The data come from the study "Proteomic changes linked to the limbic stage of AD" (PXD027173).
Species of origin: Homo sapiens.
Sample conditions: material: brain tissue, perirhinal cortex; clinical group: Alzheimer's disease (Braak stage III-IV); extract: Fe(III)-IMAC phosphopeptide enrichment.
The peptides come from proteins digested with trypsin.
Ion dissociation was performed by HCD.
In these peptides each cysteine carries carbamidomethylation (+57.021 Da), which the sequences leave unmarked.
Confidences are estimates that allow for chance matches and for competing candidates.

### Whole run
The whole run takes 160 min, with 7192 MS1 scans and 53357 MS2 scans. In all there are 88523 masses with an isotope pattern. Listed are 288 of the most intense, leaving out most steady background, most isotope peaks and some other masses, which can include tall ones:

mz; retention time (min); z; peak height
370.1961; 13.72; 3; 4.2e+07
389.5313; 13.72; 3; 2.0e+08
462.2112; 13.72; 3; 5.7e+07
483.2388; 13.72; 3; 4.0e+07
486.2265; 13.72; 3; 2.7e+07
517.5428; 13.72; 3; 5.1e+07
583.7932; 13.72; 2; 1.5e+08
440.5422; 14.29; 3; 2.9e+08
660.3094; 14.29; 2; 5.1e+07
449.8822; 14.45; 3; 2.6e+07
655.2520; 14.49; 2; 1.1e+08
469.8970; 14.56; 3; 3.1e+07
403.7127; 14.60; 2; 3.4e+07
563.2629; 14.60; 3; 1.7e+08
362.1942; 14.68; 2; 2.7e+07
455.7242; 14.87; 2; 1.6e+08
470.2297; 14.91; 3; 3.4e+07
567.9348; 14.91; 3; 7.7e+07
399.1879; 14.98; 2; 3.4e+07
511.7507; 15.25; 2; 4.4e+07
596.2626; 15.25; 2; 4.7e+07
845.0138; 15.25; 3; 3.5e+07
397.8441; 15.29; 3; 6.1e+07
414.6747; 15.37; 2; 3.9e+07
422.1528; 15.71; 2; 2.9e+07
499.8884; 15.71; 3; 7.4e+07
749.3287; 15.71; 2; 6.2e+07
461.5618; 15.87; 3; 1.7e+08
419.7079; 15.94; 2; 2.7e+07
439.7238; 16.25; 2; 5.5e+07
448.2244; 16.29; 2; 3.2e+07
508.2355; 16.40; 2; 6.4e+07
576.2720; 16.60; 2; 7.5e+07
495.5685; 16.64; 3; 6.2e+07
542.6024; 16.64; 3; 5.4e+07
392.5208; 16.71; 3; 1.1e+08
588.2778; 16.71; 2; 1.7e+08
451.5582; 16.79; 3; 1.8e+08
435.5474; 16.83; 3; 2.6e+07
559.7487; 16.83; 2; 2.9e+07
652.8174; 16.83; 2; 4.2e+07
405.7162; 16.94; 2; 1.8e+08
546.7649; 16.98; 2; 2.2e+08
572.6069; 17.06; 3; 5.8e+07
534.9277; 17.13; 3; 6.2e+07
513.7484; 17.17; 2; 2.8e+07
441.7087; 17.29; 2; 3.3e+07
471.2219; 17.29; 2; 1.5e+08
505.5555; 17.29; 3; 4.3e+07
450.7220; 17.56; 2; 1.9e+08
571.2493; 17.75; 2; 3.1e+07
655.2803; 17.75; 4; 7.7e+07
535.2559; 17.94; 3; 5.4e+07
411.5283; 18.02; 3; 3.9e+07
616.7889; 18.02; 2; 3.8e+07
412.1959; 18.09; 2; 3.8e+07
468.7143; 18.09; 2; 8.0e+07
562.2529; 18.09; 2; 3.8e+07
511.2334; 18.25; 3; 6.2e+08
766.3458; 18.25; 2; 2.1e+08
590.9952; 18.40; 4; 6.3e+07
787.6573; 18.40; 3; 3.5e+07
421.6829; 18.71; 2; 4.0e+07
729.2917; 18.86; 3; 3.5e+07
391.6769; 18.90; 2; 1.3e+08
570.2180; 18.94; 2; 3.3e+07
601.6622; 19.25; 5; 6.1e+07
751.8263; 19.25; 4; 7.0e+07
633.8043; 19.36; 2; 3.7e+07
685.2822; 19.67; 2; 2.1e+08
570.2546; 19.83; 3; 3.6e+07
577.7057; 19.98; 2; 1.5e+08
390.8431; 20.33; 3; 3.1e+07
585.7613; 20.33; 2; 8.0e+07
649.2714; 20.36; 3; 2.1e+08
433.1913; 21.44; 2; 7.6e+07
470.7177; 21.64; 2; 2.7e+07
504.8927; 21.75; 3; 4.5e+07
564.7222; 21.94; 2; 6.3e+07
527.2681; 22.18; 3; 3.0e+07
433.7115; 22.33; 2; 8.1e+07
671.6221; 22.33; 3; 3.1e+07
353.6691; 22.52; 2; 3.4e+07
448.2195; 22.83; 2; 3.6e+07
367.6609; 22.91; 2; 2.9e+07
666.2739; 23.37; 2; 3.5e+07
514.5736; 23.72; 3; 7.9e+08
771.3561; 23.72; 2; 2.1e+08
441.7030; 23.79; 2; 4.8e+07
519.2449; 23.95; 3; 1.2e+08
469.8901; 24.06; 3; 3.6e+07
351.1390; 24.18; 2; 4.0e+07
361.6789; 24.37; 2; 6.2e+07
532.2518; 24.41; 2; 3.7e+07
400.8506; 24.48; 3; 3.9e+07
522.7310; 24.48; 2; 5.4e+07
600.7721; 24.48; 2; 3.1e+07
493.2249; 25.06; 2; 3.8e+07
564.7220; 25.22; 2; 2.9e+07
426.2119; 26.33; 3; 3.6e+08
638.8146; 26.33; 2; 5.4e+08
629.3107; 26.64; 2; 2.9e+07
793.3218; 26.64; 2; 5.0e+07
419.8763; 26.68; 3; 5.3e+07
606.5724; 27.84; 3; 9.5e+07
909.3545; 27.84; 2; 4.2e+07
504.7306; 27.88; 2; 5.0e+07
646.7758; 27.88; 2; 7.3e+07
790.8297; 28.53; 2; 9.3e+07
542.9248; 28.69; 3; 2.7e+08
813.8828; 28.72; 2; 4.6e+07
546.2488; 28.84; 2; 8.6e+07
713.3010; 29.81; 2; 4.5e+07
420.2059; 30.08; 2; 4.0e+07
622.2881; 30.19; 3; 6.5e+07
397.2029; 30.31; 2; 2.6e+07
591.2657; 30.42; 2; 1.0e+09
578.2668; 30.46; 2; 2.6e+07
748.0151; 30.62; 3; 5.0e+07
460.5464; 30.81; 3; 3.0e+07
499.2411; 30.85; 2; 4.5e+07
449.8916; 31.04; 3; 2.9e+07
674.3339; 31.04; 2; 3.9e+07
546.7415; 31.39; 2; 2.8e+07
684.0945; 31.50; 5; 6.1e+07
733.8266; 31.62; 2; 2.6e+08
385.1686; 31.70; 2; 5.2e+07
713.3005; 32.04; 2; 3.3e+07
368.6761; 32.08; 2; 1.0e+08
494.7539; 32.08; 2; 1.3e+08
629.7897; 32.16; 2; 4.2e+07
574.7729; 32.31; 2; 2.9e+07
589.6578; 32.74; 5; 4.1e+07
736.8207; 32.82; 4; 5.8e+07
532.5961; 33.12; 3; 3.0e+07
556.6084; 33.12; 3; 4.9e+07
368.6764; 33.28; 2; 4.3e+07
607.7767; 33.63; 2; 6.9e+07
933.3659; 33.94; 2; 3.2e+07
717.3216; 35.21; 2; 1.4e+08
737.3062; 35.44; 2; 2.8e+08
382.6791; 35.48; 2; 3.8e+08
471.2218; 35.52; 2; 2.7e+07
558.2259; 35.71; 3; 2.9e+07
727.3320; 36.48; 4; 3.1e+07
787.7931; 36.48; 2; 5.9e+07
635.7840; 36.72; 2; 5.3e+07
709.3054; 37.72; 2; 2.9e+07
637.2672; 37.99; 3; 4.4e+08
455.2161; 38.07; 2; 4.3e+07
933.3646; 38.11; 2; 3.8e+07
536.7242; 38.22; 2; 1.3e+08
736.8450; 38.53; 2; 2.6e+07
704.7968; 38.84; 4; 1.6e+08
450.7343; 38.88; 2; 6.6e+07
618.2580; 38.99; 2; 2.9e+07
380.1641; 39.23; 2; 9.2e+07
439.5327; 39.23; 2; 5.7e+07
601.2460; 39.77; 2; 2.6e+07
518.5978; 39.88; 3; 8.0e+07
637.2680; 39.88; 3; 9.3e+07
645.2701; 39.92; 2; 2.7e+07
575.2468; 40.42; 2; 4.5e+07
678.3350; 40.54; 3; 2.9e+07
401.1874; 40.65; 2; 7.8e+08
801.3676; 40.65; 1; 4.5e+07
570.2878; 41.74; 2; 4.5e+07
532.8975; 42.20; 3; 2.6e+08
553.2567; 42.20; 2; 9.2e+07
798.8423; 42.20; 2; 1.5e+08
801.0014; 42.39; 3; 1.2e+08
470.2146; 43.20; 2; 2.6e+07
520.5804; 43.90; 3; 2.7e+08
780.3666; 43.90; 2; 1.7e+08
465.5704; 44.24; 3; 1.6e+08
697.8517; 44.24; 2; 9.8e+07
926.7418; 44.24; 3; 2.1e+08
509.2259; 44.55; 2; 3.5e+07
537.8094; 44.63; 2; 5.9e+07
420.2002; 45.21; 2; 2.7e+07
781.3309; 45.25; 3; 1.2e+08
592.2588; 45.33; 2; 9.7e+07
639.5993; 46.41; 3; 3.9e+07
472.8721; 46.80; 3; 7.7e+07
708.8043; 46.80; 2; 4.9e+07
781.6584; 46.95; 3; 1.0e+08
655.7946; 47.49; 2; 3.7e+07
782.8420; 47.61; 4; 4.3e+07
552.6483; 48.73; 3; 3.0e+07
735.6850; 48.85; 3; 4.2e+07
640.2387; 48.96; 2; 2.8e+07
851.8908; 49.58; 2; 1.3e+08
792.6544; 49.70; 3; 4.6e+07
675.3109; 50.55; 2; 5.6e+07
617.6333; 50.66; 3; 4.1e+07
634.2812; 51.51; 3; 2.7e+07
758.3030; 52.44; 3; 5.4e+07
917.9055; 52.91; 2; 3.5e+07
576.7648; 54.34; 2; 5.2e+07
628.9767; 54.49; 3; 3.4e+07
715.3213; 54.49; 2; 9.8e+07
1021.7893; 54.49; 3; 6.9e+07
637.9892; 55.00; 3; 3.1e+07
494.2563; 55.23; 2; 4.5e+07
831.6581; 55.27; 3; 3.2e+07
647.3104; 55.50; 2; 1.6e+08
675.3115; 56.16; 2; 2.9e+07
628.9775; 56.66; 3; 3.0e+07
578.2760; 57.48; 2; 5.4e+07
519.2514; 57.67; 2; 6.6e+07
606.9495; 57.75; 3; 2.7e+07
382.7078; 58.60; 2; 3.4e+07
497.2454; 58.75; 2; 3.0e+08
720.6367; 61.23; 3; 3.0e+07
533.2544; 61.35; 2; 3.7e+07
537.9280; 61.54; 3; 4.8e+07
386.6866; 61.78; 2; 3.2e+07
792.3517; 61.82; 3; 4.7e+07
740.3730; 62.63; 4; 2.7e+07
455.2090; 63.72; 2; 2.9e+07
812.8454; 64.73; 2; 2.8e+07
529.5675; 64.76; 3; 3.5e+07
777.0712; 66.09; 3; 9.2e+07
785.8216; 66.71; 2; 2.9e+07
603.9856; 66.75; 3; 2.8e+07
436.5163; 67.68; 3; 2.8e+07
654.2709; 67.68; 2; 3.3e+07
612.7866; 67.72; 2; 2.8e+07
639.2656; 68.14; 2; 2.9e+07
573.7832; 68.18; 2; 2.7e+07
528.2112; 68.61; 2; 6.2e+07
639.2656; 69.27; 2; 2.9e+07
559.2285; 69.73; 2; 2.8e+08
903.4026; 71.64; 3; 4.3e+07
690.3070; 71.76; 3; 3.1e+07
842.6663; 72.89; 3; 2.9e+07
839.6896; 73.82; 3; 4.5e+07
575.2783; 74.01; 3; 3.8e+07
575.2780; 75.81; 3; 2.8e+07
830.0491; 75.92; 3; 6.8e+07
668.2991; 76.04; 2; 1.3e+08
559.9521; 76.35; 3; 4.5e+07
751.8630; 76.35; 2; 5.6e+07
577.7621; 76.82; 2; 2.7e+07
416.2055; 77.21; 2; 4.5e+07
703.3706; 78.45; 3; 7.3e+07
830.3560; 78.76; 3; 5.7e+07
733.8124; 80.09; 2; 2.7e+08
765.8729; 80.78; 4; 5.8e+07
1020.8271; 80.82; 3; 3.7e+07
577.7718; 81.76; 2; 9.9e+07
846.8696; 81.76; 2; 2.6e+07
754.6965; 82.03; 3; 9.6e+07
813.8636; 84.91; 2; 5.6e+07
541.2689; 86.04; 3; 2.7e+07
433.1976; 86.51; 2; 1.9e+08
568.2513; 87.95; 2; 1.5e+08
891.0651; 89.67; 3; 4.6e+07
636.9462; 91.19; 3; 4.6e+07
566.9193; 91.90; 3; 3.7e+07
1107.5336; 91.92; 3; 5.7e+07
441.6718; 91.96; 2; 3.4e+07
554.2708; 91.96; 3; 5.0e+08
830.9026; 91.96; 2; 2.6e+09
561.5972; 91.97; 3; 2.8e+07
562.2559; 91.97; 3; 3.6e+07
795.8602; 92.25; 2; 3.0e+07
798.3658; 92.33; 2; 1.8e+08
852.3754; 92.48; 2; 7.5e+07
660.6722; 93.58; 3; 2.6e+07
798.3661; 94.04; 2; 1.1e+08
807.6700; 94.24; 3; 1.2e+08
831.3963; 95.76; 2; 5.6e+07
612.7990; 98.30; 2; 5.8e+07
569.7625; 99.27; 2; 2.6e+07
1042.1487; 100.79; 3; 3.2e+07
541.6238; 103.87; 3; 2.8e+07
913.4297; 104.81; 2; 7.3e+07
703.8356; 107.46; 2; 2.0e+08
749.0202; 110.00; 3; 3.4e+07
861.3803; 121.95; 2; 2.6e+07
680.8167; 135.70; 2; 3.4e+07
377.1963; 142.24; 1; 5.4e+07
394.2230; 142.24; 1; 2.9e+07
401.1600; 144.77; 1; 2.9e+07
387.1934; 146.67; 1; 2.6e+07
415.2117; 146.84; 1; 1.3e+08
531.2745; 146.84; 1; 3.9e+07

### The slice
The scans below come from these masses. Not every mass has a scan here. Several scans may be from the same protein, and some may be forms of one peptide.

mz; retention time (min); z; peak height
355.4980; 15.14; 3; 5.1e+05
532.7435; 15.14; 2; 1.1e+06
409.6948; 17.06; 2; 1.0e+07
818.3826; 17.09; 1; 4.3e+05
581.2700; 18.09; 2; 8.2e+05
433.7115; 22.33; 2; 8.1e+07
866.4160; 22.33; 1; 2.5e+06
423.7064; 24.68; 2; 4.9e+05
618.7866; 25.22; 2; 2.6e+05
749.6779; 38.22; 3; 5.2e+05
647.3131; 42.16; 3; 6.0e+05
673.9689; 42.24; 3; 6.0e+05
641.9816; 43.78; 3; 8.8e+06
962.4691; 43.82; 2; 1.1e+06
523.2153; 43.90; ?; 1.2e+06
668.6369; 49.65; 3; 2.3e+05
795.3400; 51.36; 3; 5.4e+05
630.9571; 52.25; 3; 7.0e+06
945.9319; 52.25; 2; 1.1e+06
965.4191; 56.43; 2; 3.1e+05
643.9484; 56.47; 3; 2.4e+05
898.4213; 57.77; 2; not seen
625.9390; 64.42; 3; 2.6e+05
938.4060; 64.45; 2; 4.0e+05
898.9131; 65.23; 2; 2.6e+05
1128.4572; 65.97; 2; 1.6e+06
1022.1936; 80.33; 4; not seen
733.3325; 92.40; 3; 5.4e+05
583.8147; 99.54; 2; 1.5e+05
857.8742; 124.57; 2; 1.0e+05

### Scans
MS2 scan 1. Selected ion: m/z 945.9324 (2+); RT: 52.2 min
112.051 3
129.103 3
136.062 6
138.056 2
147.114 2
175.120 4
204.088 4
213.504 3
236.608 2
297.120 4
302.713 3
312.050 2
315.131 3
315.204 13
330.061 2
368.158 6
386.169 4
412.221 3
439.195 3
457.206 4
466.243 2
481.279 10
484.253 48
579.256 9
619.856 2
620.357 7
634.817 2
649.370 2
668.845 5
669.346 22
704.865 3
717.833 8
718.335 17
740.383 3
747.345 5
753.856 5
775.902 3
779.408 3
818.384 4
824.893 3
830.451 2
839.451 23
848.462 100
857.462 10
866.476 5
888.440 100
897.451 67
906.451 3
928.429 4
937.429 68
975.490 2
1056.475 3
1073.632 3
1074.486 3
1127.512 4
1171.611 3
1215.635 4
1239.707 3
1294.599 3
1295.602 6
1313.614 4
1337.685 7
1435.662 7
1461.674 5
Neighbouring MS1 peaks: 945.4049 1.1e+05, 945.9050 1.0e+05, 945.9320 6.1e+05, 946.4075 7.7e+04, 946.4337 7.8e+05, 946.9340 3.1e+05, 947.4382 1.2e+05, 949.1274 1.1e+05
Peak identities: 147.114 y1 | 315.204 y3 | 579.256 y5 | 747.345 y7 | 818.384 y8 | 717.833 y13 2+ | 315.131 b3 | 386.169 b4 | 457.206 b5 | 129.103 y1-H2O | 481.279 y5-H3PO4 | 649.370 y7-H3PO4 | 668.845 y13-H3PO4 2+ | 297.120 b3-H2O | 368.158 b4-H2O | 439.195 b5-H2O | 1294.599 b13-H2O
Best candidate: ENAAAPS(ph)PVRAPAPS(ph)PAK
Match confidence: good

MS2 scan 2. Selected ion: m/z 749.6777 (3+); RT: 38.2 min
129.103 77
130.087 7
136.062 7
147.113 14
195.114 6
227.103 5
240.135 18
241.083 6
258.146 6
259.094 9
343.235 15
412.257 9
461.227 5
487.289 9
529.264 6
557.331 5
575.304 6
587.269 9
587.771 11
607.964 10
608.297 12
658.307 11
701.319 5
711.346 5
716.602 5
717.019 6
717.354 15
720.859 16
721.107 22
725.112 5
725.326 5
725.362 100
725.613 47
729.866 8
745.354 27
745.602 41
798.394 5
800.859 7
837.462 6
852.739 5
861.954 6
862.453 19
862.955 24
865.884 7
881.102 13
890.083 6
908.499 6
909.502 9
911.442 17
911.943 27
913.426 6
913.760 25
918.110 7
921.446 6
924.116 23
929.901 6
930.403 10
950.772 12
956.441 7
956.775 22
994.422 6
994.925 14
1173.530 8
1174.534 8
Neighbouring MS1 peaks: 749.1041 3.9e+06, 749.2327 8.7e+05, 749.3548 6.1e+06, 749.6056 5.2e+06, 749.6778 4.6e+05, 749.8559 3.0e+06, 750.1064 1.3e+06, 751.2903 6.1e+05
Peak identities: 147.113 y1 | 487.289 y4 | 725.326 y6 | 921.446 y8 | 461.227 y8 2+ | 557.331 b5 | 129.103 y1-H2O | 130.087 y1-NH3 | 717.019 prec-H3PO4 3+
Best candidate: KTEVVMNSQQT(ph)PVGT(ph)PKDK
Match confidence: fair
Lower-ranked matches: KTEVVMNS(ph)QQTPVGT(ph)PKDK (speculative)
Same sequence; the site is what is uncertain.

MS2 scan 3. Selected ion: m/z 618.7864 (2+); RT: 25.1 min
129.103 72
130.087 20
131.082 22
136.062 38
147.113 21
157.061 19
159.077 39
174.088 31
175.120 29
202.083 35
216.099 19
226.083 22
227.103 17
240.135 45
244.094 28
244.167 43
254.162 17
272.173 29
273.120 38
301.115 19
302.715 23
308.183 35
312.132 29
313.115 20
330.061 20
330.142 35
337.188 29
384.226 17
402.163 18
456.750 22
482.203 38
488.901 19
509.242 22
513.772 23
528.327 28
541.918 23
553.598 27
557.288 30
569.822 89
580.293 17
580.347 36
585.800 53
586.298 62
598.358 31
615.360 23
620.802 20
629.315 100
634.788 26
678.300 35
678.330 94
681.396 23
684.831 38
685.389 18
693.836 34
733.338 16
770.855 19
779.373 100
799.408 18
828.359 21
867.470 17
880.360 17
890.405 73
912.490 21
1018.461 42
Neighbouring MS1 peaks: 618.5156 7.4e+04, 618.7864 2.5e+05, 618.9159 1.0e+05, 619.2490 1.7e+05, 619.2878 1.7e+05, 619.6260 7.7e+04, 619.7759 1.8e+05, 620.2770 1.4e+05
Peak identities: 147.113 y1 | 244.167 y2 | 482.203 y4 | 678.330 y6 | 779.373 y7 | 202.083 b2 | 330.142 b3 | 129.103 y1-H2O | 130.087 y1-NH3 | 384.226 y4-H3PO4 | 580.347 y6-H3PO4 | 681.396 y7-H3PO4 | 890.405 y8-NH3 | 1018.461 y9-NH3 | 509.242 y9-H2O 2+ | 312.132 b3-H2O | 313.115 b3-NH3 | 174.088 a2
Best candidate: NSQQTPVGT(ph)PK
Match confidence: firm

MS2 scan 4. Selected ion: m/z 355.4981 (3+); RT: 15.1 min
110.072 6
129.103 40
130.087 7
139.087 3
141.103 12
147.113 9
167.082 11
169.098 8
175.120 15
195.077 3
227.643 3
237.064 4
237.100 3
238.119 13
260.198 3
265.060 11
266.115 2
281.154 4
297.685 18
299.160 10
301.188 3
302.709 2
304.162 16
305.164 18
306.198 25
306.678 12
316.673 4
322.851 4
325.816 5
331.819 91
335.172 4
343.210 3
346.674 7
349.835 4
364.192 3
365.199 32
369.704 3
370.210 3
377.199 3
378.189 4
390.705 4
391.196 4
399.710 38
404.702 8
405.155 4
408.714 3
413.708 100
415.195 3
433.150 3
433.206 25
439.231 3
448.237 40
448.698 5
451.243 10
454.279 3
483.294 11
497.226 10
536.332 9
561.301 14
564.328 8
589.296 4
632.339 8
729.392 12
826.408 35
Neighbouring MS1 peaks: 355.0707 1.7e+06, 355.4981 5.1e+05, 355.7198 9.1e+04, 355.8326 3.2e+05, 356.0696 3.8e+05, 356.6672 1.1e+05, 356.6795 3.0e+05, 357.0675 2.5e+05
Peak identities: 175.120 y1 | 304.162 y2 | 433.206 y3 | 561.301 y4 | 281.154 y4 2+ | 632.339 y5 | 316.673 y5 2+ | 729.392 y6 | 365.199 y6 2+ | 448.698 y7 2+ | 497.226 y8 2+ | 331.819 y8 3+ | 169.098 b2 | 433.150 b4 | 415.195 y3-H2O | 399.710 y7-H3PO4 2+ | 448.237 y8-H3PO4 2+ | 238.119 b3-H3PO4 | 335.172 b4-H3PO4 | 141.103 a2 | 405.155 a4
Best candidate: APS(ph)PAKEER
Match confidence: firm

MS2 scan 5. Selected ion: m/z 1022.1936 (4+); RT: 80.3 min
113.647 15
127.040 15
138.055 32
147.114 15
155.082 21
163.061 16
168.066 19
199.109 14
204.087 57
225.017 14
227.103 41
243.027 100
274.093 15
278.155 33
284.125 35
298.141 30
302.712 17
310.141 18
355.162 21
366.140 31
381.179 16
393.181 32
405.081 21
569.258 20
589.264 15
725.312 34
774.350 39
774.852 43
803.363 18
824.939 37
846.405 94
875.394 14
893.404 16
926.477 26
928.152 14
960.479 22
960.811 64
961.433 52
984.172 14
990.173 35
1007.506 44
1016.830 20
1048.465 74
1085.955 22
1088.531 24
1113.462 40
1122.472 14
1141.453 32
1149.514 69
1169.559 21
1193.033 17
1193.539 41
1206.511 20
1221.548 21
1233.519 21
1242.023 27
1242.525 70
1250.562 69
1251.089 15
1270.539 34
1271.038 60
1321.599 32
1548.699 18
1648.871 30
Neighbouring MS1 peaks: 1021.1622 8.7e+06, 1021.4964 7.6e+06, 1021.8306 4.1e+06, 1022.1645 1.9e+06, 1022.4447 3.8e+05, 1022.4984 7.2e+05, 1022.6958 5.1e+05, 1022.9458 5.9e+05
Peak identities: 147.114 y1 | 278.155 y2 | 393.181 y3 | 846.405 y7 | 961.433 y8 | 1048.465 y9 | 1149.514 y10 | 1250.562 y11 | 1321.599 y12 | 774.350 y14 2+ | 227.103 b2 | 298.141 b3 | 893.404 y17-H2O 2+ | 1548.699 y29-H3PO4 2+ | 589.264 b6-NH3 | 875.394 b10-NH3 | 199.109 a2 | 284.125 internal GPE | 355.162 internal AGPE | 569.258 internal PQDLD | 774.852 y14 2+ isotope
Best candidate: EPAPPNGSAAEPPTEAAS(ph)REENQAGPEATTSDPQDLDMK
Match confidence: tentative
Lower-ranked matches: EPAPPNGSAAEPPT(ph)EAASREENQAGPEATTSDPQDLDMK (speculative); EPAPPNGS(ph)AAEPPTEAASREENQAGPEATTSDPQDLDMK (speculative)
Same sequence; the site is what is uncertain.

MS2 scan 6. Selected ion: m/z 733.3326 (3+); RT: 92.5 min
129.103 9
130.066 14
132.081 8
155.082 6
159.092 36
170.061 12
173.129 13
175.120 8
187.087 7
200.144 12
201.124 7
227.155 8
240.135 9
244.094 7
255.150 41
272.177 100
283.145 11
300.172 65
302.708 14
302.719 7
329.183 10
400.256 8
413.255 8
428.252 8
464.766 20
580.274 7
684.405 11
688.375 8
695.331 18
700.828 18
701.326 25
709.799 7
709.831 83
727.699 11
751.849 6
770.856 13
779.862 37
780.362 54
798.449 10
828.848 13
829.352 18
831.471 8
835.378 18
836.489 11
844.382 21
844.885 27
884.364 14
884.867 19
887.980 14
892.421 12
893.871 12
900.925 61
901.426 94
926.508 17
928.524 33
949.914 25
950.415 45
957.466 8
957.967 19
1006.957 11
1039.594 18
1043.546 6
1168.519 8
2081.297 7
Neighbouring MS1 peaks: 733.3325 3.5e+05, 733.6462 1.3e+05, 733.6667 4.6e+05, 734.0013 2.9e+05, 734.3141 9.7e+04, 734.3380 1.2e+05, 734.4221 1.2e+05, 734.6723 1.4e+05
Peak identities: 175.120 y1 | 688.375 y5 | 709.831 y13 2+ | 828.848 y15 2+ | 949.914 y17 2+ | 300.172 b2 | 413.255 b3 | 700.828 y13-H2O 2+ | 779.862 y15-H3PO4 2+ | 844.382 y16-H3PO4 2+ | 884.364 y16-H2O 2+ | 900.925 y17-H3PO4 2+ | 957.466 y18-H3PO4 2+ | 272.177 a2 | 159.092 Imm-W | 701.326 y13-H2O 2+ isotope | 780.362 y15-H3PO4 2+ isotope | 829.352 y15 2+ isotope | 844.885 y16-H3PO4 2+ isotope | 884.867 y16-H2O 2+ isotope | 901.426 y17-H3PO4 2+ isotope | 950.415 y17 2+ isotope
Best candidate: WLLEGT(ph)PSSASEGDEDLRR
Match confidence: fair

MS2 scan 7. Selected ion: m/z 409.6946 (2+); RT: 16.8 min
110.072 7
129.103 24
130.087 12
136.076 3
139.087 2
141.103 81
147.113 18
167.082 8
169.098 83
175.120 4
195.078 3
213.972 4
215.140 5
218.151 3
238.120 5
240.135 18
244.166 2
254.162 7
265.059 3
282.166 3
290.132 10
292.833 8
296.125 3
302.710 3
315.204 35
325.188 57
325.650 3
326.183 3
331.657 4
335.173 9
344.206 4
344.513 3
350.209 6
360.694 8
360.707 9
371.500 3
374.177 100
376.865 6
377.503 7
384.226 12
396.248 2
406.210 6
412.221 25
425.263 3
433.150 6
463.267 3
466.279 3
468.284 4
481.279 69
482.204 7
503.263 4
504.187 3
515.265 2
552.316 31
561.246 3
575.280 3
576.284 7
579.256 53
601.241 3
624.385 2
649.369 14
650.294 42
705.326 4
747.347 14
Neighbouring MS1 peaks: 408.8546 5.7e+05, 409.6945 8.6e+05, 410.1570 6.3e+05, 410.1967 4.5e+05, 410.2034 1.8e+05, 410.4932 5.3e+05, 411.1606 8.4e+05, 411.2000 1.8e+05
Relative to scan 1, the neutral mass is about 1072.48 Da lighter. The peaks in common include that scan's y1, y3, y5 and y7.
Peak identities: 147.113 y1 | 218.151 y2 | 315.204 y3 | 482.204 y4 | 579.256 y5 | 290.132 y5 2+ | 650.294 y6 | 325.650 y6 2+ | 747.347 y7 | 374.177 y7 2+ | 169.098 b2 | 240.135 b3 | 504.187 b5 | 601.241 b6 | 129.103 y1-H2O | 130.087 y1-NH3 | 384.226 y4-H3PO4 | 481.279 y5-H3PO4 | 561.246 y5-H2O | 552.316 y6-H3PO4 | 649.369 y7-H3PO4 | 325.188 y7-H3PO4 2+ | 406.210 b5-H3PO4 | 503.263 b6-H3PO4 | 141.103 a2 | 360.707 prec-H3PO4 2+ | 265.059 internal PS(ph) | 433.150 internal PAPS(ph)
Best candidate: APAPS(ph)PAK
Match confidence: firm

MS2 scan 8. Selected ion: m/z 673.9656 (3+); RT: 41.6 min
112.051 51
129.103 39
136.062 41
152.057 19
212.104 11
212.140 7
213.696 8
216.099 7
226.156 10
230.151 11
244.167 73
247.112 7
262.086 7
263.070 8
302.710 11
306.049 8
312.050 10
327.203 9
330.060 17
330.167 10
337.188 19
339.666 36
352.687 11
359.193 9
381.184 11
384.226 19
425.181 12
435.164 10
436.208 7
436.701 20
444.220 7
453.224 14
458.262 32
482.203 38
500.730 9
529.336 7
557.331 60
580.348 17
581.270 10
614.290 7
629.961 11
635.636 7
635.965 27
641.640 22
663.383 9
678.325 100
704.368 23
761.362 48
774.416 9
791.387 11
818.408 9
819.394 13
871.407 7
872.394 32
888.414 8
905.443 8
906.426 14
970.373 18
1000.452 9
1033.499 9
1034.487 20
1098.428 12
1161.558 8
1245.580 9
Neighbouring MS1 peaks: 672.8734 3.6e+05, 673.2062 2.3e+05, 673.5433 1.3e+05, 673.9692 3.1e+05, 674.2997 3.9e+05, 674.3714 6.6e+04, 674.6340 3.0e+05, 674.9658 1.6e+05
Relative to scan 3, this peptide measures about 783.32 Da heavier. Shared peaks include scan 3's y2, y4 and y6.
Peak identities: 244.167 y2 | 425.181 y3 | 482.203 y4 | 581.270 y5 | 678.325 y6 | 339.666 y6 2+ | 230.151 b2 | 359.193 b3 | 458.262 b4 | 557.331 b5 | 704.368 b6 | 352.687 b6 2+ | 818.408 b7 | 905.443 b8 | 453.224 b8 2+ | 1033.499 b9 | 1161.558 b10 | 129.103 y1-H2O | 226.156 y2-H2O | 327.203 y3-H3PO4 | 384.226 y4-H3PO4 | 580.348 y6-H3PO4 | 761.362 y7-H3PO4 | 381.184 y7-H3PO4 2+ | 970.373 y8-NH3 | 1098.428 y9-NH3 | 212.140 b2-H2O | 888.414 b8-NH3 | 444.220 b8-H2O 2+ | 529.336 a5 | 216.099 internal SQ | 247.112 internal VM(ox) | 262.086 internal M(ox)N | 330.167 internal TEV | 435.164 internal T(ph)PVG
Best candidate: KTEVVM(ox)NSQQT(ph)PVGT(ph)PK
Match confidence: firm

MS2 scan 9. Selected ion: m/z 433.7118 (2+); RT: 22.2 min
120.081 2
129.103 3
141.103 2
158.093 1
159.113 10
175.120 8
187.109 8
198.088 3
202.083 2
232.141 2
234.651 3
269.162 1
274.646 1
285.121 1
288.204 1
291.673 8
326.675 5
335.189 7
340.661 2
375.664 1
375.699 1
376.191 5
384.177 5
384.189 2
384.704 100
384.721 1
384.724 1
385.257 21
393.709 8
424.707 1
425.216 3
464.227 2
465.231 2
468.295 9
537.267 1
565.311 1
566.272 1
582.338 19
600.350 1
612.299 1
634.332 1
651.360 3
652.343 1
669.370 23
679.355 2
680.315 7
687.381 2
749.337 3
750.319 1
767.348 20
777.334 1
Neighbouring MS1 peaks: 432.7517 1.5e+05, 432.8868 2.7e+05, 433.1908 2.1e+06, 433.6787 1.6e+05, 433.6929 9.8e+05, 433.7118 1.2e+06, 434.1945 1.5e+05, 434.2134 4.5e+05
Peak identities: 175.120 y1 | 288.204 y2 | 385.257 y3 | 566.272 y4 | 680.315 y5 | 340.661 y5 2+ | 767.348 y6 | 384.177 y6 2+ | 187.109 b2 | 158.093 y1-NH3 | 468.295 y4-H3PO4 | 234.651 y4-H3PO4 2+ | 582.338 y5-H3PO4 | 291.673 y5-H3PO4 2+ | 669.370 y6-H3PO4 | 749.337 y6-H2O | 750.319 y6-NH3 | 335.189 y6-H3PO4 2+ | 375.664 y6-NH3 2+ | 384.189 b4-H3PO4 | 159.113 a2 | 384.721 prec-H3PO4 2+ | 424.707 prec-H2O 2+ | 202.083 internal SN
Best candidate: VSNT(ph)PLR
Match confidence: firm

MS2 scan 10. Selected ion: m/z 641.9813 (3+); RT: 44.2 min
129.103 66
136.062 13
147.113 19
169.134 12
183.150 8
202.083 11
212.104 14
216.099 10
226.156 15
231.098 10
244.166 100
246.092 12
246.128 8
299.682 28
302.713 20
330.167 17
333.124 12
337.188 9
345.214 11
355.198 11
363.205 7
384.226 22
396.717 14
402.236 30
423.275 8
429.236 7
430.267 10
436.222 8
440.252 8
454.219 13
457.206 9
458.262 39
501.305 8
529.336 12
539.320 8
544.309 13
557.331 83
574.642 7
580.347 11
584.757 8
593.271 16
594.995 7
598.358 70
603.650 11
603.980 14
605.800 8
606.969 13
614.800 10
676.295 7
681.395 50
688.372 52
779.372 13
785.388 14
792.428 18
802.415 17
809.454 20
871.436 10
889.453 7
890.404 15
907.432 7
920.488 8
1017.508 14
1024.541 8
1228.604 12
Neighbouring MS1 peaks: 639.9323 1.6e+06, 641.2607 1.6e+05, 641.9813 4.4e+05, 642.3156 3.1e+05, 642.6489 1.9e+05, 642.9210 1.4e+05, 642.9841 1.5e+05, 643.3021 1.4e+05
Compared with scan 8, the neutral mass is about 95.95 Da lighter. Recurring here: that scan's b4, b5 and y2.
Peak identities: 147.113 y1 | 244.166 y2 | 345.214 y3 | 402.236 y4 | 501.305 y5 | 598.358 y6 | 299.682 y6 2+ | 779.372 y7 | 907.432 y8 | 454.219 y8 2+ | 458.262 b4 | 557.331 b5 | 688.372 b6 | 802.415 b7 | 889.453 b8 | 1017.508 b9 | 129.103 y1-H2O | 226.156 y2-H2O | 384.226 y4-H2O | 580.347 y6-H2O | 681.395 y7-H3PO4 | 809.454 y8-H3PO4 | 890.404 y8-NH3 | 1024.541 y10-H3PO4 | 440.252 b4-H2O | 539.320 b5-H2O | 785.388 b7-NH3 | 871.436 b8-H2O | 436.222 b8-H2O 2+ | 1228.604 b11-H3PO4 | 614.800 b11-H3PO4 2+ | 430.267 a4 | 529.336 a5 | 202.083 internal NS | 216.099 internal SQ | 231.098 internal TE | 246.092 internal MN | 330.167 internal TEV | 333.124 internal MNS | 355.198 internal PVGT | 429.236 internal TEVV
Best candidate: KTEVVMNSQQT(ph)PVGTPK
Match confidence: firm

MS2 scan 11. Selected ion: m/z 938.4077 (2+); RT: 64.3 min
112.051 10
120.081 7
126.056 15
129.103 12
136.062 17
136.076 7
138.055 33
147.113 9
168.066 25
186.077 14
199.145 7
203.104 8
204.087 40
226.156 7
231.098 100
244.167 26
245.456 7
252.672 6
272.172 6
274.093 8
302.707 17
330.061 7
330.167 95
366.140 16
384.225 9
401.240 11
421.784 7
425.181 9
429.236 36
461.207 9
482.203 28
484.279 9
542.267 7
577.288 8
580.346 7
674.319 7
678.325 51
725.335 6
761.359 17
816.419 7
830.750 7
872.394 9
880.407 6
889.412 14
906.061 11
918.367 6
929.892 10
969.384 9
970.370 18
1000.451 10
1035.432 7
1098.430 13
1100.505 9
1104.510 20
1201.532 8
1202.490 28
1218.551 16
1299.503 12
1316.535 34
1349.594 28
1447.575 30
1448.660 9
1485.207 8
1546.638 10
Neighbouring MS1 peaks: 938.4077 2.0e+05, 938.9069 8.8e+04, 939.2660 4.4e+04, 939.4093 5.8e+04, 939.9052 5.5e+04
Relative to scan 3, the neutral mass is about 639.24 Da heavier. Recurring here: scan 3's y1, y2, y4 and y6.
Peak identities: 147.113 y1 | 244.167 y2 | 425.181 y3 | 482.203 y4 | 678.325 y6 | 1202.490 y10 | 1316.535 y11 | 1447.575 y12 | 1546.638 y13 | 231.098 b2 | 330.167 b3 | 429.236 b4 | 674.319 b6 | 761.359 b7 | 889.412 b8 | 129.103 y1-H2O | 226.156 y2-H2O | 384.225 y4-H3PO4 | 580.346 y6-H3PO4 | 969.384 y8-H2O | 970.370 y8-NH3 | 1098.430 y9-NH3 | 1104.510 y10-H3PO4 | 1218.551 y11-H3PO4 | 1299.503 y11-NH3 | 1349.594 y12-H3PO4 | 1448.660 y13-H3PO4 | 542.267 b5-H2O | 1000.451 b9-NH3 | 1100.505 b10-H3PO4 | 203.104 a2 | 401.240 a4 | 929.892 prec-NH3 2+ | 199.145 internal VV
Best candidate: TEVVMNSQQT(ph)PVGT(ph)PK
Match confidence: firm

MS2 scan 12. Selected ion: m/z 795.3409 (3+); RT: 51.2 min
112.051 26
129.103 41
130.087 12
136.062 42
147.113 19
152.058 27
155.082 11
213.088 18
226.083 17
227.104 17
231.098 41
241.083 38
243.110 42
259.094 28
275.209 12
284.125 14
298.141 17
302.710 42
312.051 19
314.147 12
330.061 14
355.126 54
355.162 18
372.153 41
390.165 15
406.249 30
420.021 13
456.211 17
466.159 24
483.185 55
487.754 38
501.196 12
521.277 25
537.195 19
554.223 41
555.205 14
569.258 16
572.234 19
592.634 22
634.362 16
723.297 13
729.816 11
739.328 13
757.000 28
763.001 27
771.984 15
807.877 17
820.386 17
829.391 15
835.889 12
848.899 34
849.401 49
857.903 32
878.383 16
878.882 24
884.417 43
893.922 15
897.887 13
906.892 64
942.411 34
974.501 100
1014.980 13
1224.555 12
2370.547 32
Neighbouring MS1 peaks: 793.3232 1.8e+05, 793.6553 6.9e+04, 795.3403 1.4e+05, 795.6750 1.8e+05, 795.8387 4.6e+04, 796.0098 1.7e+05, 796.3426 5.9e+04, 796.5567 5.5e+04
Peak identities: 147.113 y1 | 275.209 y2 | 406.249 y3 | 521.277 y4 | 634.362 y5 | 974.501 y8 | 487.754 y8 2+ | 729.816 y12 2+ | 878.383 y15 2+ | 906.892 y16 2+ | 942.411 y17 2+ | 259.094 b2 | 501.196 b4 | 572.234 b5 | 129.103 y1-H2O | 130.087 y1-NH3 | 829.391 y15-H3PO4 2+ | 857.903 y16-H3PO4 2+ | 897.887 y16-H2O 2+ | 241.083 b2-H2O | 355.126 b3-H2O | 483.185 b4-H2O | 554.223 b5-H2O | 555.205 b5-NH3 | 231.098 a2 | 155.082 internal GP | 213.088 internal DP | 227.104 internal PE | 243.110 internal NQ | 284.125 internal GPE | 298.141 internal PEA | 314.147 internal NQA | 355.162 internal AGPE | 372.153 internal ENQ | 569.258 internal PQDLD | 878.882 y15 2+ isotope
Best candidate: EENQAGPEATTS(ph)DPQDLDMKK
Match confidence: tentative
Lower-ranked matches: EENQAGPEAT(ph)TSDPQDLDMKK (speculative); EENQAGPEATT(ph)SDPQDLDMKK (speculative)
Same sequence; the site is what is uncertain.

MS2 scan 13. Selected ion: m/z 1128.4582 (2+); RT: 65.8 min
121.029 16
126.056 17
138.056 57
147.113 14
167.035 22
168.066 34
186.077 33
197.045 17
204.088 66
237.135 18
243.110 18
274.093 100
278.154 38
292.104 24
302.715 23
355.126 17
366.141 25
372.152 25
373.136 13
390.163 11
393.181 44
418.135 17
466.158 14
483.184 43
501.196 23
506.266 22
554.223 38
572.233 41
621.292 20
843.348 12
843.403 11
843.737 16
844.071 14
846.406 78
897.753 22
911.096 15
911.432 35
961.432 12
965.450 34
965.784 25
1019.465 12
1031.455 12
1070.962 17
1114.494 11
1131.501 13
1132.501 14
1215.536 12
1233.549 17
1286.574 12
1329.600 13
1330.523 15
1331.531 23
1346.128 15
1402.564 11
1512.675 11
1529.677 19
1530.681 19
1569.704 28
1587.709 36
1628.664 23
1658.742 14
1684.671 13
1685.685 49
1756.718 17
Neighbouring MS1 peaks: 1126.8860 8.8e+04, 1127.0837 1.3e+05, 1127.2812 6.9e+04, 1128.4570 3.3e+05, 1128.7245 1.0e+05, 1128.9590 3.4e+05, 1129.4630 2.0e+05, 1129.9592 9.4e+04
Peak identities: 147.113 y1 | 278.154 y2 | 393.181 y3 | 506.266 y4 | 621.292 y5 | 846.406 y7 | 961.432 y8 | 1330.523 y11 | 1684.671 y15 | 373.136 b3 | 501.196 b4 | 572.233 b5 | 1131.501 y10-H3PO4 | 1529.677 y14-H3PO4 | 355.126 b3-H2O | 483.184 b4-H2O | 554.223 b5-H2O | 372.152 internal ENQ | 1132.501 y10-H3PO4 isotope | 1331.531 y11 isotope | 1530.681 y14-H3PO4 isotope
Best candidate: EENQAGPEATTS(ph)DPQDLDMK
Match confidence: fair
Lower-ranked matches: EENQAGPEATT(ph)SDPQDLDMK (speculative); EENQAGPEAT(ph)TSDPQDLDMK (speculative)
Same sequence; the site is what is uncertain.

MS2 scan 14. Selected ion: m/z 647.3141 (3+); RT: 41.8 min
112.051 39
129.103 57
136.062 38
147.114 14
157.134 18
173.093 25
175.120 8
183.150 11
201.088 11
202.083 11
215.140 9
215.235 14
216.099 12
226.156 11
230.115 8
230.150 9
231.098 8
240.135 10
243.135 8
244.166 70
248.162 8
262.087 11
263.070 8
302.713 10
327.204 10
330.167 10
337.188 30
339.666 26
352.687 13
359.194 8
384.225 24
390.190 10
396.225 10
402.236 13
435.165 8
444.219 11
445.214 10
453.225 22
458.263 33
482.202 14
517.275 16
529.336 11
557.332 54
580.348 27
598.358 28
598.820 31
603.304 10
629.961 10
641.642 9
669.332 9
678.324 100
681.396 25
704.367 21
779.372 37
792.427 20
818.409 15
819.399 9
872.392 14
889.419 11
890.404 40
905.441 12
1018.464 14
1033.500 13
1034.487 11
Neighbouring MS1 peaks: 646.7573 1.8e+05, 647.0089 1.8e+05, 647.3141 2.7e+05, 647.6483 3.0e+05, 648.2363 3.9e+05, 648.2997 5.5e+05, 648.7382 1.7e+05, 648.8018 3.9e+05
Relative to scan 8, this peptide measures about 79.95 Da lighter. The peaks in common include scan 8's b7, b8, b8 2+, b9, y2, y4, y6 and y6 2+.
Peak identities: 147.114 y1 | 244.166 y2 | 482.202 y4 | 678.324 y6 | 339.666 y6 2+ | 779.372 y7 | 390.190 y7 2+ | 230.150 b2 | 359.194 b3 | 458.263 b4 | 557.332 b5 | 704.367 b6 | 352.687 b6 2+ | 818.409 b7 | 905.441 b8 | 453.225 b8 2+ | 1033.500 b9 | 129.103 y1-H2O | 226.156 y2-H2O | 327.204 y3-H3PO4 | 384.225 y4-H3PO4 | 580.348 y6-H3PO4 | 681.396 y7-H3PO4 | 889.419 y8-H2O | 890.404 y8-NH3 | 445.214 y8-H2O 2+ | 1018.464 y9-NH3 | 444.219 b8-H2O 2+ | 529.336 a5 | 641.642 prec-NH3 3+ | 202.083 internal NS | 216.099 internal SQ | 230.115 internal QT | 231.098 internal TE | 262.087 internal M(ox)N | 330.167 internal TEV | 435.165 internal PVGT(ph)
Best candidate: KTEVVM(ox)NSQQTPVGT(ph)PK
Match confidence: firm

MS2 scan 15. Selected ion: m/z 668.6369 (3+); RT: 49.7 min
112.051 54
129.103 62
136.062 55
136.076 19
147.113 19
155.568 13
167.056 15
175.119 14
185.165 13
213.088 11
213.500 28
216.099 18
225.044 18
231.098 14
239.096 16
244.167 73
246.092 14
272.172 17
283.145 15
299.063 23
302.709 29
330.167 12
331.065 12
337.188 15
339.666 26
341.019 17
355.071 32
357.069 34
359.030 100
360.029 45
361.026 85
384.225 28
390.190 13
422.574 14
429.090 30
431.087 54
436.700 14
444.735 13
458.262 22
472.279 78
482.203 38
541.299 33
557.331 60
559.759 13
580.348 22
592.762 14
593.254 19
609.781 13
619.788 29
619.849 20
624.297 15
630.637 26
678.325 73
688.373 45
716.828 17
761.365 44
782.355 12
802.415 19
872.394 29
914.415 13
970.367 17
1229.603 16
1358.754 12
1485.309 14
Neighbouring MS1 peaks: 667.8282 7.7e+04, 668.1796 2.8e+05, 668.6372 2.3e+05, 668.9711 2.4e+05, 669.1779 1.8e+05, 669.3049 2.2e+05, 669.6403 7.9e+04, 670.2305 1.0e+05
Relative to scan 10, this peptide measures about 79.97 Da heavier. Shared peaks include scan 10's b4, b5, b6, b7, y1 and y2. Moved by the same mass, divided by the ion's charge: scan 10's y4 to 482.203, y6 to 678.325, y6 2+ to 339.666.
Peak identities: 147.113 y1 | 244.167 y2 | 482.203 y4 | 678.325 y6 | 339.666 y6 2+ | 458.262 b4 | 557.331 b5 | 688.373 b6 | 802.415 b7 | 129.103 y1-H2O | 384.225 y4-H3PO4 | 580.348 y6-H3PO4 | 761.365 y7-H3PO4 | 970.367 y8-NH3 | 609.781 y11-H3PO4 2+ | 330.167 internal TEV
Best candidate: KTEVVMNSQQT(ph)PVGT(ph)PK
Match confidence: good
Lower-ranked matches: KTEVVMNS(ph)QQTPVGT(ph)PK (speculative)
Same sequence; the site is what is uncertain.

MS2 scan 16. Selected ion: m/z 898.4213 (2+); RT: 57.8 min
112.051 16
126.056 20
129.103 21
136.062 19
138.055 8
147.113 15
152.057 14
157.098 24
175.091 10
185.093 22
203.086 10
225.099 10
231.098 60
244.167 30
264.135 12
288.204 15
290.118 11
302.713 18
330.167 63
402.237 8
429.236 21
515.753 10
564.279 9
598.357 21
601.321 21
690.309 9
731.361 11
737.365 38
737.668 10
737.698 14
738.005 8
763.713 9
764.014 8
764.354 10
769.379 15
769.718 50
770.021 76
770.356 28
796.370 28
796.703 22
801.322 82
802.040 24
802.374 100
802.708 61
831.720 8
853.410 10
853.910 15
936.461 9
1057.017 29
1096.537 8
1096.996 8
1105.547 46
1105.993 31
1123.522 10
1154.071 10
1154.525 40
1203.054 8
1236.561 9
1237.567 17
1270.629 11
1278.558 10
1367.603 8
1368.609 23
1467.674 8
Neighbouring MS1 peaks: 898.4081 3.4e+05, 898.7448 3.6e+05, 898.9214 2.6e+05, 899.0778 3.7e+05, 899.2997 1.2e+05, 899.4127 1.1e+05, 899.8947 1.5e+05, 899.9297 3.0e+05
Relative to scan 11, the neutral mass is about 79.97 Da lighter. Shared peaks include that scan's b2, b3, b4, y1 and y2. Shifted by that mass: scan 11's y4 to 402.237, y6 to 598.357, y11 to 1236.561, y12 to 1367.603.
Peak identities: 147.113 y1 | 244.167 y2 | 402.237 y4 | 598.357 y6 | 1236.561 y11 | 1367.603 y12 | 231.098 b2 | 330.167 b3 | 429.236 b4 | 129.103 y1-H2O
Best candidate: TEVVMNSQQT(ph)PVGTPK
Match confidence: good
Lower-ranked matches: TEVVMNS(ph)QQTPVGTPK (speculative)
Same sequence; the site is what is uncertain.

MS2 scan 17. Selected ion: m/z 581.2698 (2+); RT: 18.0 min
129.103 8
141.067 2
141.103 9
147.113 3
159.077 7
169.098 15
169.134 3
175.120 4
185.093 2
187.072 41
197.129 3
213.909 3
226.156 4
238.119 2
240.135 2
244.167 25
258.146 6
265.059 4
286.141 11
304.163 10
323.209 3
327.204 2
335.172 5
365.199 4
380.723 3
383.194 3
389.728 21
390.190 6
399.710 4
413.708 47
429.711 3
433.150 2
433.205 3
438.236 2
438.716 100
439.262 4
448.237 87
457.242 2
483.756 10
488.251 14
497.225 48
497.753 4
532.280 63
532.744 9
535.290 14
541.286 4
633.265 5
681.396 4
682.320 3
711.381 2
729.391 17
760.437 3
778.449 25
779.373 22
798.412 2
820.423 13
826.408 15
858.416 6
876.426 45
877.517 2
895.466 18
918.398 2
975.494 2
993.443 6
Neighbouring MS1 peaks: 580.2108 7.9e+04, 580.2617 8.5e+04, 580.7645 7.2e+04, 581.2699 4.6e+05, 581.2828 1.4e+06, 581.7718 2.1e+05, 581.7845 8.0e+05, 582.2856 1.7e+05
Relative to scan 4, this peptide measures about 97.05 Da heavier. Shared peaks include scan 4's y1, y2, y3, y6, y6 2+ and y8 2+.
Peak identities: 175.120 y1 | 304.163 y2 | 433.205 y3 | 729.391 y6 | 365.199 y6 2+ | 993.443 y8 | 497.225 y8 2+ | 532.744 y9 2+ | 169.098 b2 | 433.150 b4 | 711.381 y6-H2O | 798.412 y7-H3PO4 | 399.710 y7-H3PO4 2+ | 895.466 y8-H3PO4 | 448.237 y8-H3PO4 2+ | 483.756 y9-H3PO4 2+ | 335.172 b4-H3PO4 | 141.103 a2 | 532.280 prec-H3PO4 2+
Best candidate: PAPS(ph)PAKEER
Match confidence: firm

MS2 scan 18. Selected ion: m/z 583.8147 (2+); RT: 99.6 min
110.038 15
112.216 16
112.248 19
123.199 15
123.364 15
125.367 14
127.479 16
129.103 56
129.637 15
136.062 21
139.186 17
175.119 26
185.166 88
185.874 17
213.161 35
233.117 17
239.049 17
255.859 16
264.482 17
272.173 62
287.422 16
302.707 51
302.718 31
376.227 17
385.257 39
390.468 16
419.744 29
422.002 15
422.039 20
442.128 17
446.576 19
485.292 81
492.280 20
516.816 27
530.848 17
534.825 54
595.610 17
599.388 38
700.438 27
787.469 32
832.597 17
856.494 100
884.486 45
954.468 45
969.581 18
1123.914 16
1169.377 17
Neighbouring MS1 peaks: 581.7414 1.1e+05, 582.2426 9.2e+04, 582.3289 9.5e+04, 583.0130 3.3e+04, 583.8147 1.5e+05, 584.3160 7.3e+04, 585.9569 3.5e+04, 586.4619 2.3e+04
Peak identities: 175.119 y1 | 272.173 y2 | 385.257 y3 | 599.388 y5 | 700.438 y6 | 787.469 y7 | 954.468 y8 | 213.161 b2 | 856.494 y8-H3PO4 | 969.581 y9-H3PO4 | 485.292 y9-H3PO4 2+ | 185.166 a2 | 534.825 prec-H3PO4 2+
Best candidate: VLS(ph)STTLLPR
Match confidence: good

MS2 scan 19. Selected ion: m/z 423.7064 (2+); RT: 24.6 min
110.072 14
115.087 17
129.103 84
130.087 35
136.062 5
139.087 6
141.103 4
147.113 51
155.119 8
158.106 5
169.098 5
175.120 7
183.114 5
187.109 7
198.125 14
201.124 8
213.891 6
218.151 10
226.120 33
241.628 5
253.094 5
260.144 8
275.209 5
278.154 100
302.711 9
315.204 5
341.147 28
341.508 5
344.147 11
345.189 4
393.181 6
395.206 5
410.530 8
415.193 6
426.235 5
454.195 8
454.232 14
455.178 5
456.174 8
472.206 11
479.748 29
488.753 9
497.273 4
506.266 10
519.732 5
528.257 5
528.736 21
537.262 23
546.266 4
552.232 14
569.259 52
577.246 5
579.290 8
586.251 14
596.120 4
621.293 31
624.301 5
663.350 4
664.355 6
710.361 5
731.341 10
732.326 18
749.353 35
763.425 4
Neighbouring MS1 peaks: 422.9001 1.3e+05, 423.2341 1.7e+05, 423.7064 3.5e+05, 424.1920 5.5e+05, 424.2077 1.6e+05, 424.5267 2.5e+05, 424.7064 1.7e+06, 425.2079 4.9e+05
Peak identities: 147.113 y1 | 278.154 y2 | 393.181 y3 | 506.266 y4 | 621.293 y5 | 749.353 y6 | 226.120 b2 | 341.147 b3 | 454.232 b4 | 569.259 b5 | 129.103 y1-H2O | 130.087 y1-NH3 | 260.144 y2-H2O | 731.341 y6-H2O | 732.326 y6-NH3 | 552.232 b5-NH3 | 198.125 a2 | 426.235 a4 | 415.193 prec-NH3 2+ | 344.147 internal DLD | 472.206 internal QDLD
Best candidate: PQDLDMK
Match confidence: firm

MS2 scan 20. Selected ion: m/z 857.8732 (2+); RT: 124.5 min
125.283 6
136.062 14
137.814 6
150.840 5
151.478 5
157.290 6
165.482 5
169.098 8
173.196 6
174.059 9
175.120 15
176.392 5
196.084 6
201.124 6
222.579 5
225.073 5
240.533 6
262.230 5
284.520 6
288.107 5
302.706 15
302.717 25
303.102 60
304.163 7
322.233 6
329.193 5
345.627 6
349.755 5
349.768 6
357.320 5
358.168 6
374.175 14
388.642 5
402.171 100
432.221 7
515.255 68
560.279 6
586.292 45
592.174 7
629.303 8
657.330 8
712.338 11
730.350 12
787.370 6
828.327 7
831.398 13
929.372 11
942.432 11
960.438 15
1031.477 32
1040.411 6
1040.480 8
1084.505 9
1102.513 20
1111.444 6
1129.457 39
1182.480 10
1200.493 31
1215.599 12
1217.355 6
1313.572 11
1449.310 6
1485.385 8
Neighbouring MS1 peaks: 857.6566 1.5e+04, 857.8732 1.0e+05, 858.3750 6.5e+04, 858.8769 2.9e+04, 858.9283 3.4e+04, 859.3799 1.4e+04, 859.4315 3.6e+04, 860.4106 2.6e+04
Peak identities: 175.120 y1 | 304.163 y2 | 432.221 y3 | 560.279 y4 | 828.327 y6 | 929.372 y7 | 1129.457 y9 | 1200.493 y10 | 1313.572 y11 | 174.059 b1 | 303.102 b2 | 402.171 b3 | 515.255 b4 | 586.292 b5 | 657.330 b6 | 629.303 y5-H3PO4 | 730.350 y6-H3PO4 | 831.398 y7-H3PO4 | 960.438 y8-H3PO4 | 1040.411 y8-H2O | 1031.477 y9-H3PO4 | 1111.444 y9-H2O | 1102.513 y10-H3PO4 | 1182.480 y10-H2O | 1215.599 y11-H3PO4 | 374.175 a3
Best candidate: (ac)-MEVLAAETTS(ph)QQER
Match confidence: good
Lower-ranked matches: (ac)-MEVLAAETT(ph)SQQER (speculative)
Same sequence; the site is what is uncertain.

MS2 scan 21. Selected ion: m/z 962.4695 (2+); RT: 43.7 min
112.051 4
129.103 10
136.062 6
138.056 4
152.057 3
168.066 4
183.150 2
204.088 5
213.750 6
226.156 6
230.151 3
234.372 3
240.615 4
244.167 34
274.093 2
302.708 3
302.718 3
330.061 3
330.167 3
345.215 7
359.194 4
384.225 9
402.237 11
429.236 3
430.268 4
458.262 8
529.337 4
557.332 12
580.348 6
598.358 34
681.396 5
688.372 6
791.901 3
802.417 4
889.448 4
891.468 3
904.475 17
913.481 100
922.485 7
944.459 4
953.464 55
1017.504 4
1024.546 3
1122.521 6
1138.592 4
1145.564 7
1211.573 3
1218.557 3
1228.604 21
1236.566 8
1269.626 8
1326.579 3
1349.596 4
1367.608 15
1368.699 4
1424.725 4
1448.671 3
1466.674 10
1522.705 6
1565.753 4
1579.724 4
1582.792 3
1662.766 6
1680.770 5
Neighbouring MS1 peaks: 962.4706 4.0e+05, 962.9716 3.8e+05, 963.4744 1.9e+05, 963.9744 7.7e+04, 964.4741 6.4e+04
Same neutral mass as scan 10, in a different charge state and at about the same time. The peaks in common include that scan's b6, b7, b8, b9, y2, y3, y4 and y6.
Peak identities: 244.167 y2 | 345.215 y3 | 402.237 y4 | 598.358 y6 | 1122.521 y10 | 1236.566 y11 | 1367.608 y12 | 1466.674 y13 | 1565.753 y14 | 230.151 b2 | 359.194 b3 | 458.262 b4 | 557.332 b5 | 688.372 b6 | 802.417 b7 | 889.448 b8 | 1017.504 b9 | 1145.564 b10 | 1326.579 b11 | 1522.705 b13 | 1579.724 b14 | 1680.770 b15 | 129.103 y1-H2O | 226.156 y2-H2O | 384.225 y4-H2O | 580.348 y6-H2O | 681.396 y7-H3PO4 | 1024.546 y10-H3PO4 | 1138.592 y11-H3PO4 | 1218.557 y11-H2O | 1269.626 y12-H3PO4 | 1349.596 y12-H2O | 1368.699 y13-H3PO4 | 1448.671 y13-H2O | 1228.604 b11-H3PO4 | 1424.725 b13-H3PO4 | 1582.792 b15-H3PO4 | 1662.766 b15-H2O | 791.901 b15-H3PO4 2+ | 430.268 a4 | 529.337 a5 | 913.481 prec-H3PO4 2+ | 953.464 prec-H2O 2+ | 330.167 internal TEV | 429.236 internal TEVV
Best candidate: KTEVVMNSQQT(ph)PVGTPK
Match confidence: firm

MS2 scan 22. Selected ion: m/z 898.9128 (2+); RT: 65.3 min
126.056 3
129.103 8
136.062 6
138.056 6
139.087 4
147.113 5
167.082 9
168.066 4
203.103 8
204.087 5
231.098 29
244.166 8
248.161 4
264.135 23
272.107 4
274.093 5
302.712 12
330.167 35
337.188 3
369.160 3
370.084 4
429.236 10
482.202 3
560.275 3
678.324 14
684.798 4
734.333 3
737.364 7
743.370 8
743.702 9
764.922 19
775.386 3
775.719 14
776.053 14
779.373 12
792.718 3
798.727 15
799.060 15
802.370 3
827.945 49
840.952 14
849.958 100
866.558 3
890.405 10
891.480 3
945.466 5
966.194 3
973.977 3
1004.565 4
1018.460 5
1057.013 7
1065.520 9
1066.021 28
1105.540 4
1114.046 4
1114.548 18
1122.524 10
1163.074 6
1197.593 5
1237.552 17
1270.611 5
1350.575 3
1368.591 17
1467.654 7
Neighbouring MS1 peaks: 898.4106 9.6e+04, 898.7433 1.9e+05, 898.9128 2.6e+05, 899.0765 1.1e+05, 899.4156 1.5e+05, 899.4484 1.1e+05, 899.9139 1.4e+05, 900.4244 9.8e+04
Against scan 16, the neutral mass is about 0.98 Da heavier. The peaks in common include scan 16's b2, b3, b4, y1 and y2. Moved by the same mass: scan 16's y11 to 1237.552, y12 to 1368.591.
Peak identities: 147.113 y1 | 244.166 y2 | 482.202 y4 | 678.324 y6 | 779.373 y7 | 1122.524 y10 | 1237.552 y11 | 1368.591 y12 | 684.798 y12 2+ | 1467.654 y13 | 734.333 y13 2+ | 231.098 b2 | 330.167 b3 | 429.236 b4 | 560.275 b5 | 1018.460 b9 | 129.103 y1-H2O | 1270.611 y12-H3PO4 | 1350.575 y12-H2O | 203.103 a2
Best candidate: TEVVMN(deam)SQQTPVGT(ph)PK
Match confidence: good

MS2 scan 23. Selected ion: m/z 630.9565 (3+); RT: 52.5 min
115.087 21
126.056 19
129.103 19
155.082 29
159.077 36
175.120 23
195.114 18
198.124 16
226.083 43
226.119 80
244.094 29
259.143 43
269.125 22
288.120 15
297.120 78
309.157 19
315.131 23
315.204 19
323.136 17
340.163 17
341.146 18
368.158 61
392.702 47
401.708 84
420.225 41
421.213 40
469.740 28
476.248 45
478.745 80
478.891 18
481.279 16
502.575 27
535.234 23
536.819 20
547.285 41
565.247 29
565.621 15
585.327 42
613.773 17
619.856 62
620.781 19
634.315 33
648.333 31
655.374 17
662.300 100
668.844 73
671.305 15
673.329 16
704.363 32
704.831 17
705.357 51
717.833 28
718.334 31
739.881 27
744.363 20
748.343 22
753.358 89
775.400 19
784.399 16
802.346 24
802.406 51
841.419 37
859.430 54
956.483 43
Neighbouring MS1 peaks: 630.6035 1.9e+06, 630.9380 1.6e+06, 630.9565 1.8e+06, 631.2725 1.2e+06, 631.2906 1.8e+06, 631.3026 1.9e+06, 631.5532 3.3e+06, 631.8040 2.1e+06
The same neutral mass as scan 1, at another charge and at about the same time. Recurring here: scan 1's b3, y3 and y13 2+.
Peak identities: 315.204 y3 | 717.833 y13 2+ | 753.358 y14 2+ | 244.094 b2 | 315.131 b3 | 129.103 y1-H2O | 481.279 y5-H3PO4 | 956.483 y9-H2O | 478.745 y9-H2O 2+ | 536.819 y11-H3PO4 2+ | 668.844 y13-H3PO4 2+ | 704.363 y14-H3PO4 2+ | 739.881 y15-H3PO4 2+ | 775.400 y16-H3PO4 2+ | 226.083 b2-H2O | 297.120 b3-H2O | 368.158 b4-H2O | 718.334 y13 2+ isotope
Best candidate: ENAAAPS(ph)PVRAPAPS(ph)PAK
Match confidence: good

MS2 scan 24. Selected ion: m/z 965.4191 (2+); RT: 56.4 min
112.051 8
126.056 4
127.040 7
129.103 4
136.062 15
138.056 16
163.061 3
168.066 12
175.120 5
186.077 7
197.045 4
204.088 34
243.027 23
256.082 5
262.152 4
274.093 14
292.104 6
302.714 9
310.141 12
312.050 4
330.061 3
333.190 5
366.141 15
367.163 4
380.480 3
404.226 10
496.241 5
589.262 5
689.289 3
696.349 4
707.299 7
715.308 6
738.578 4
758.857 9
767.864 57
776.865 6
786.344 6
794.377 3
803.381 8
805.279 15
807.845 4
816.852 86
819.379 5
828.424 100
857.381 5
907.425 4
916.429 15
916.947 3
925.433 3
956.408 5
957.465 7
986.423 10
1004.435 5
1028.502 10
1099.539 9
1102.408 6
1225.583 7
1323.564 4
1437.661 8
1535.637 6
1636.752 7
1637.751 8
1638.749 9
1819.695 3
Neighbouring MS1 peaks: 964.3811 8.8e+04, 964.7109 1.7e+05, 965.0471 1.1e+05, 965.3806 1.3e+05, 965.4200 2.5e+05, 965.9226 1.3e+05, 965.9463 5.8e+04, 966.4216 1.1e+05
Peak identities: 175.120 y1 | 262.152 y2 | 333.190 y3 | 404.226 y4 | 828.424 y8 | 957.465 y9 | 1028.502 y10 | 1099.539 y11 | 1323.564 y13 | 1535.637 y15 | 816.852 y16 2+ | 1102.408 b11 | 1225.583 y13-H3PO4 | 1437.661 y15-H3PO4 | 767.864 y16-H3PO4 2+ | 807.845 y16-H2O 2+ | 803.381 y17-H3PO4 2+ | 589.262 b6-H2O | 1004.435 b11-H3PO4 | 916.429 prec-H3PO4 2+ | 956.408 prec-H2O 2+ | 310.141 internal PPN(deam) | 367.163 internal PPN(deam)G | 496.241 internal PPTEA
Best candidate: EPAPPN(deam)GS(ph)AAEPPTEAASR
Match confidence: good

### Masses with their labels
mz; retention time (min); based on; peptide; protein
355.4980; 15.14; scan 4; APS(ph)PAKEER; PALM
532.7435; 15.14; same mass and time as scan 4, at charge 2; APS(ph)PAKEER; PALM
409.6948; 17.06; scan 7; APAPS(ph)PAK; PALM
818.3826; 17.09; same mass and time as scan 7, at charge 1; APAPS(ph)PAK; PALM
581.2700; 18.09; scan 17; PAPS(ph)PAKEER; PALM
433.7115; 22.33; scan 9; VSNT(ph)PLR; PALM
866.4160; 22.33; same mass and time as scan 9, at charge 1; VSNT(ph)PLR; PALM
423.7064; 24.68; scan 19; PQDLDMK; PALM
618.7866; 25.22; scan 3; NSQQTPVGT(ph)PK; PALM
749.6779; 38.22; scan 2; KTEVVMNSQQT(ph)PVGT(ph)PKDK (site uncertain); PALM
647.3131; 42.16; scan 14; KTEVVM(ox)NSQQTPVGT(ph)PK; PALM
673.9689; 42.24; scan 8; KTEVVM(ox)NSQQT(ph)PVGT(ph)PK; PALM
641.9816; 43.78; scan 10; KTEVVMNSQQT(ph)PVGTPK; PALM
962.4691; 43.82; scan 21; KTEVVMNSQQT(ph)PVGTPK; PALM
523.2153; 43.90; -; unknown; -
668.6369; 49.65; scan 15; KTEVVMNSQQT(ph)PVGT(ph)PK (site uncertain); PALM
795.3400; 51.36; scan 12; EENQAGPEATTS(ph)DPQDLDMKK (site uncertain); PALM
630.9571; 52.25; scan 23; ENAAAPS(ph)PVRAPAPS(ph)PAK; PALM
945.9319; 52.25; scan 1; ENAAAPS(ph)PVRAPAPS(ph)PAK; PALM
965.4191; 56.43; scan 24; EPAPPN(deam)GS(ph)AAEPPTEAASR; PALM
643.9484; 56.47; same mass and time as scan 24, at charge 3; EPAPPN(deam)GS(ph)AAEPPTEAASR; PALM
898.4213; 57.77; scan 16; TEVVMNSQQT(ph)PVGTPK (site uncertain); PALM
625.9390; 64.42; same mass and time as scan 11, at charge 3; TEVVMNSQQT(ph)PVGT(ph)PK; PALM
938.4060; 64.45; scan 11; TEVVMNSQQT(ph)PVGT(ph)PK; PALM
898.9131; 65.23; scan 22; TEVVMN(deam)SQQTPVGT(ph)PK; PALM
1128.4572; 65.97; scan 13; EENQAGPEATTS(ph)DPQDLDMK (site uncertain); PALM
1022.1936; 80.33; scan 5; EPAPPNGSAAEPPTEAAS(ph)REENQAGPEATTSDPQDLDMK (site uncertain); PALM
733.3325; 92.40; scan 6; WLLEGT(ph)PSSASEGDEDLRR (uncertain); PALM, if the peptide is right
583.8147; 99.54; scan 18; VLS(ph)STTLLPR; PALM
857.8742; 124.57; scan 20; (ac)-MEVLAAETTS(ph)QQER (site uncertain); PALM

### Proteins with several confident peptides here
- Scans 1, 2, 3, 4, 5, 7, 8, 9, 10, 11, 12, 13, 14, 15, 16, 17, 18, 19, 20, 21, 22, 23 and 24: 16 peptides of Paralemmin-1 (PALM, O75781). These scans cover residues 1-14, 110-149, 151-157, 187-196 and 339-378 of its 387 residues. Scan 6 may belong here too.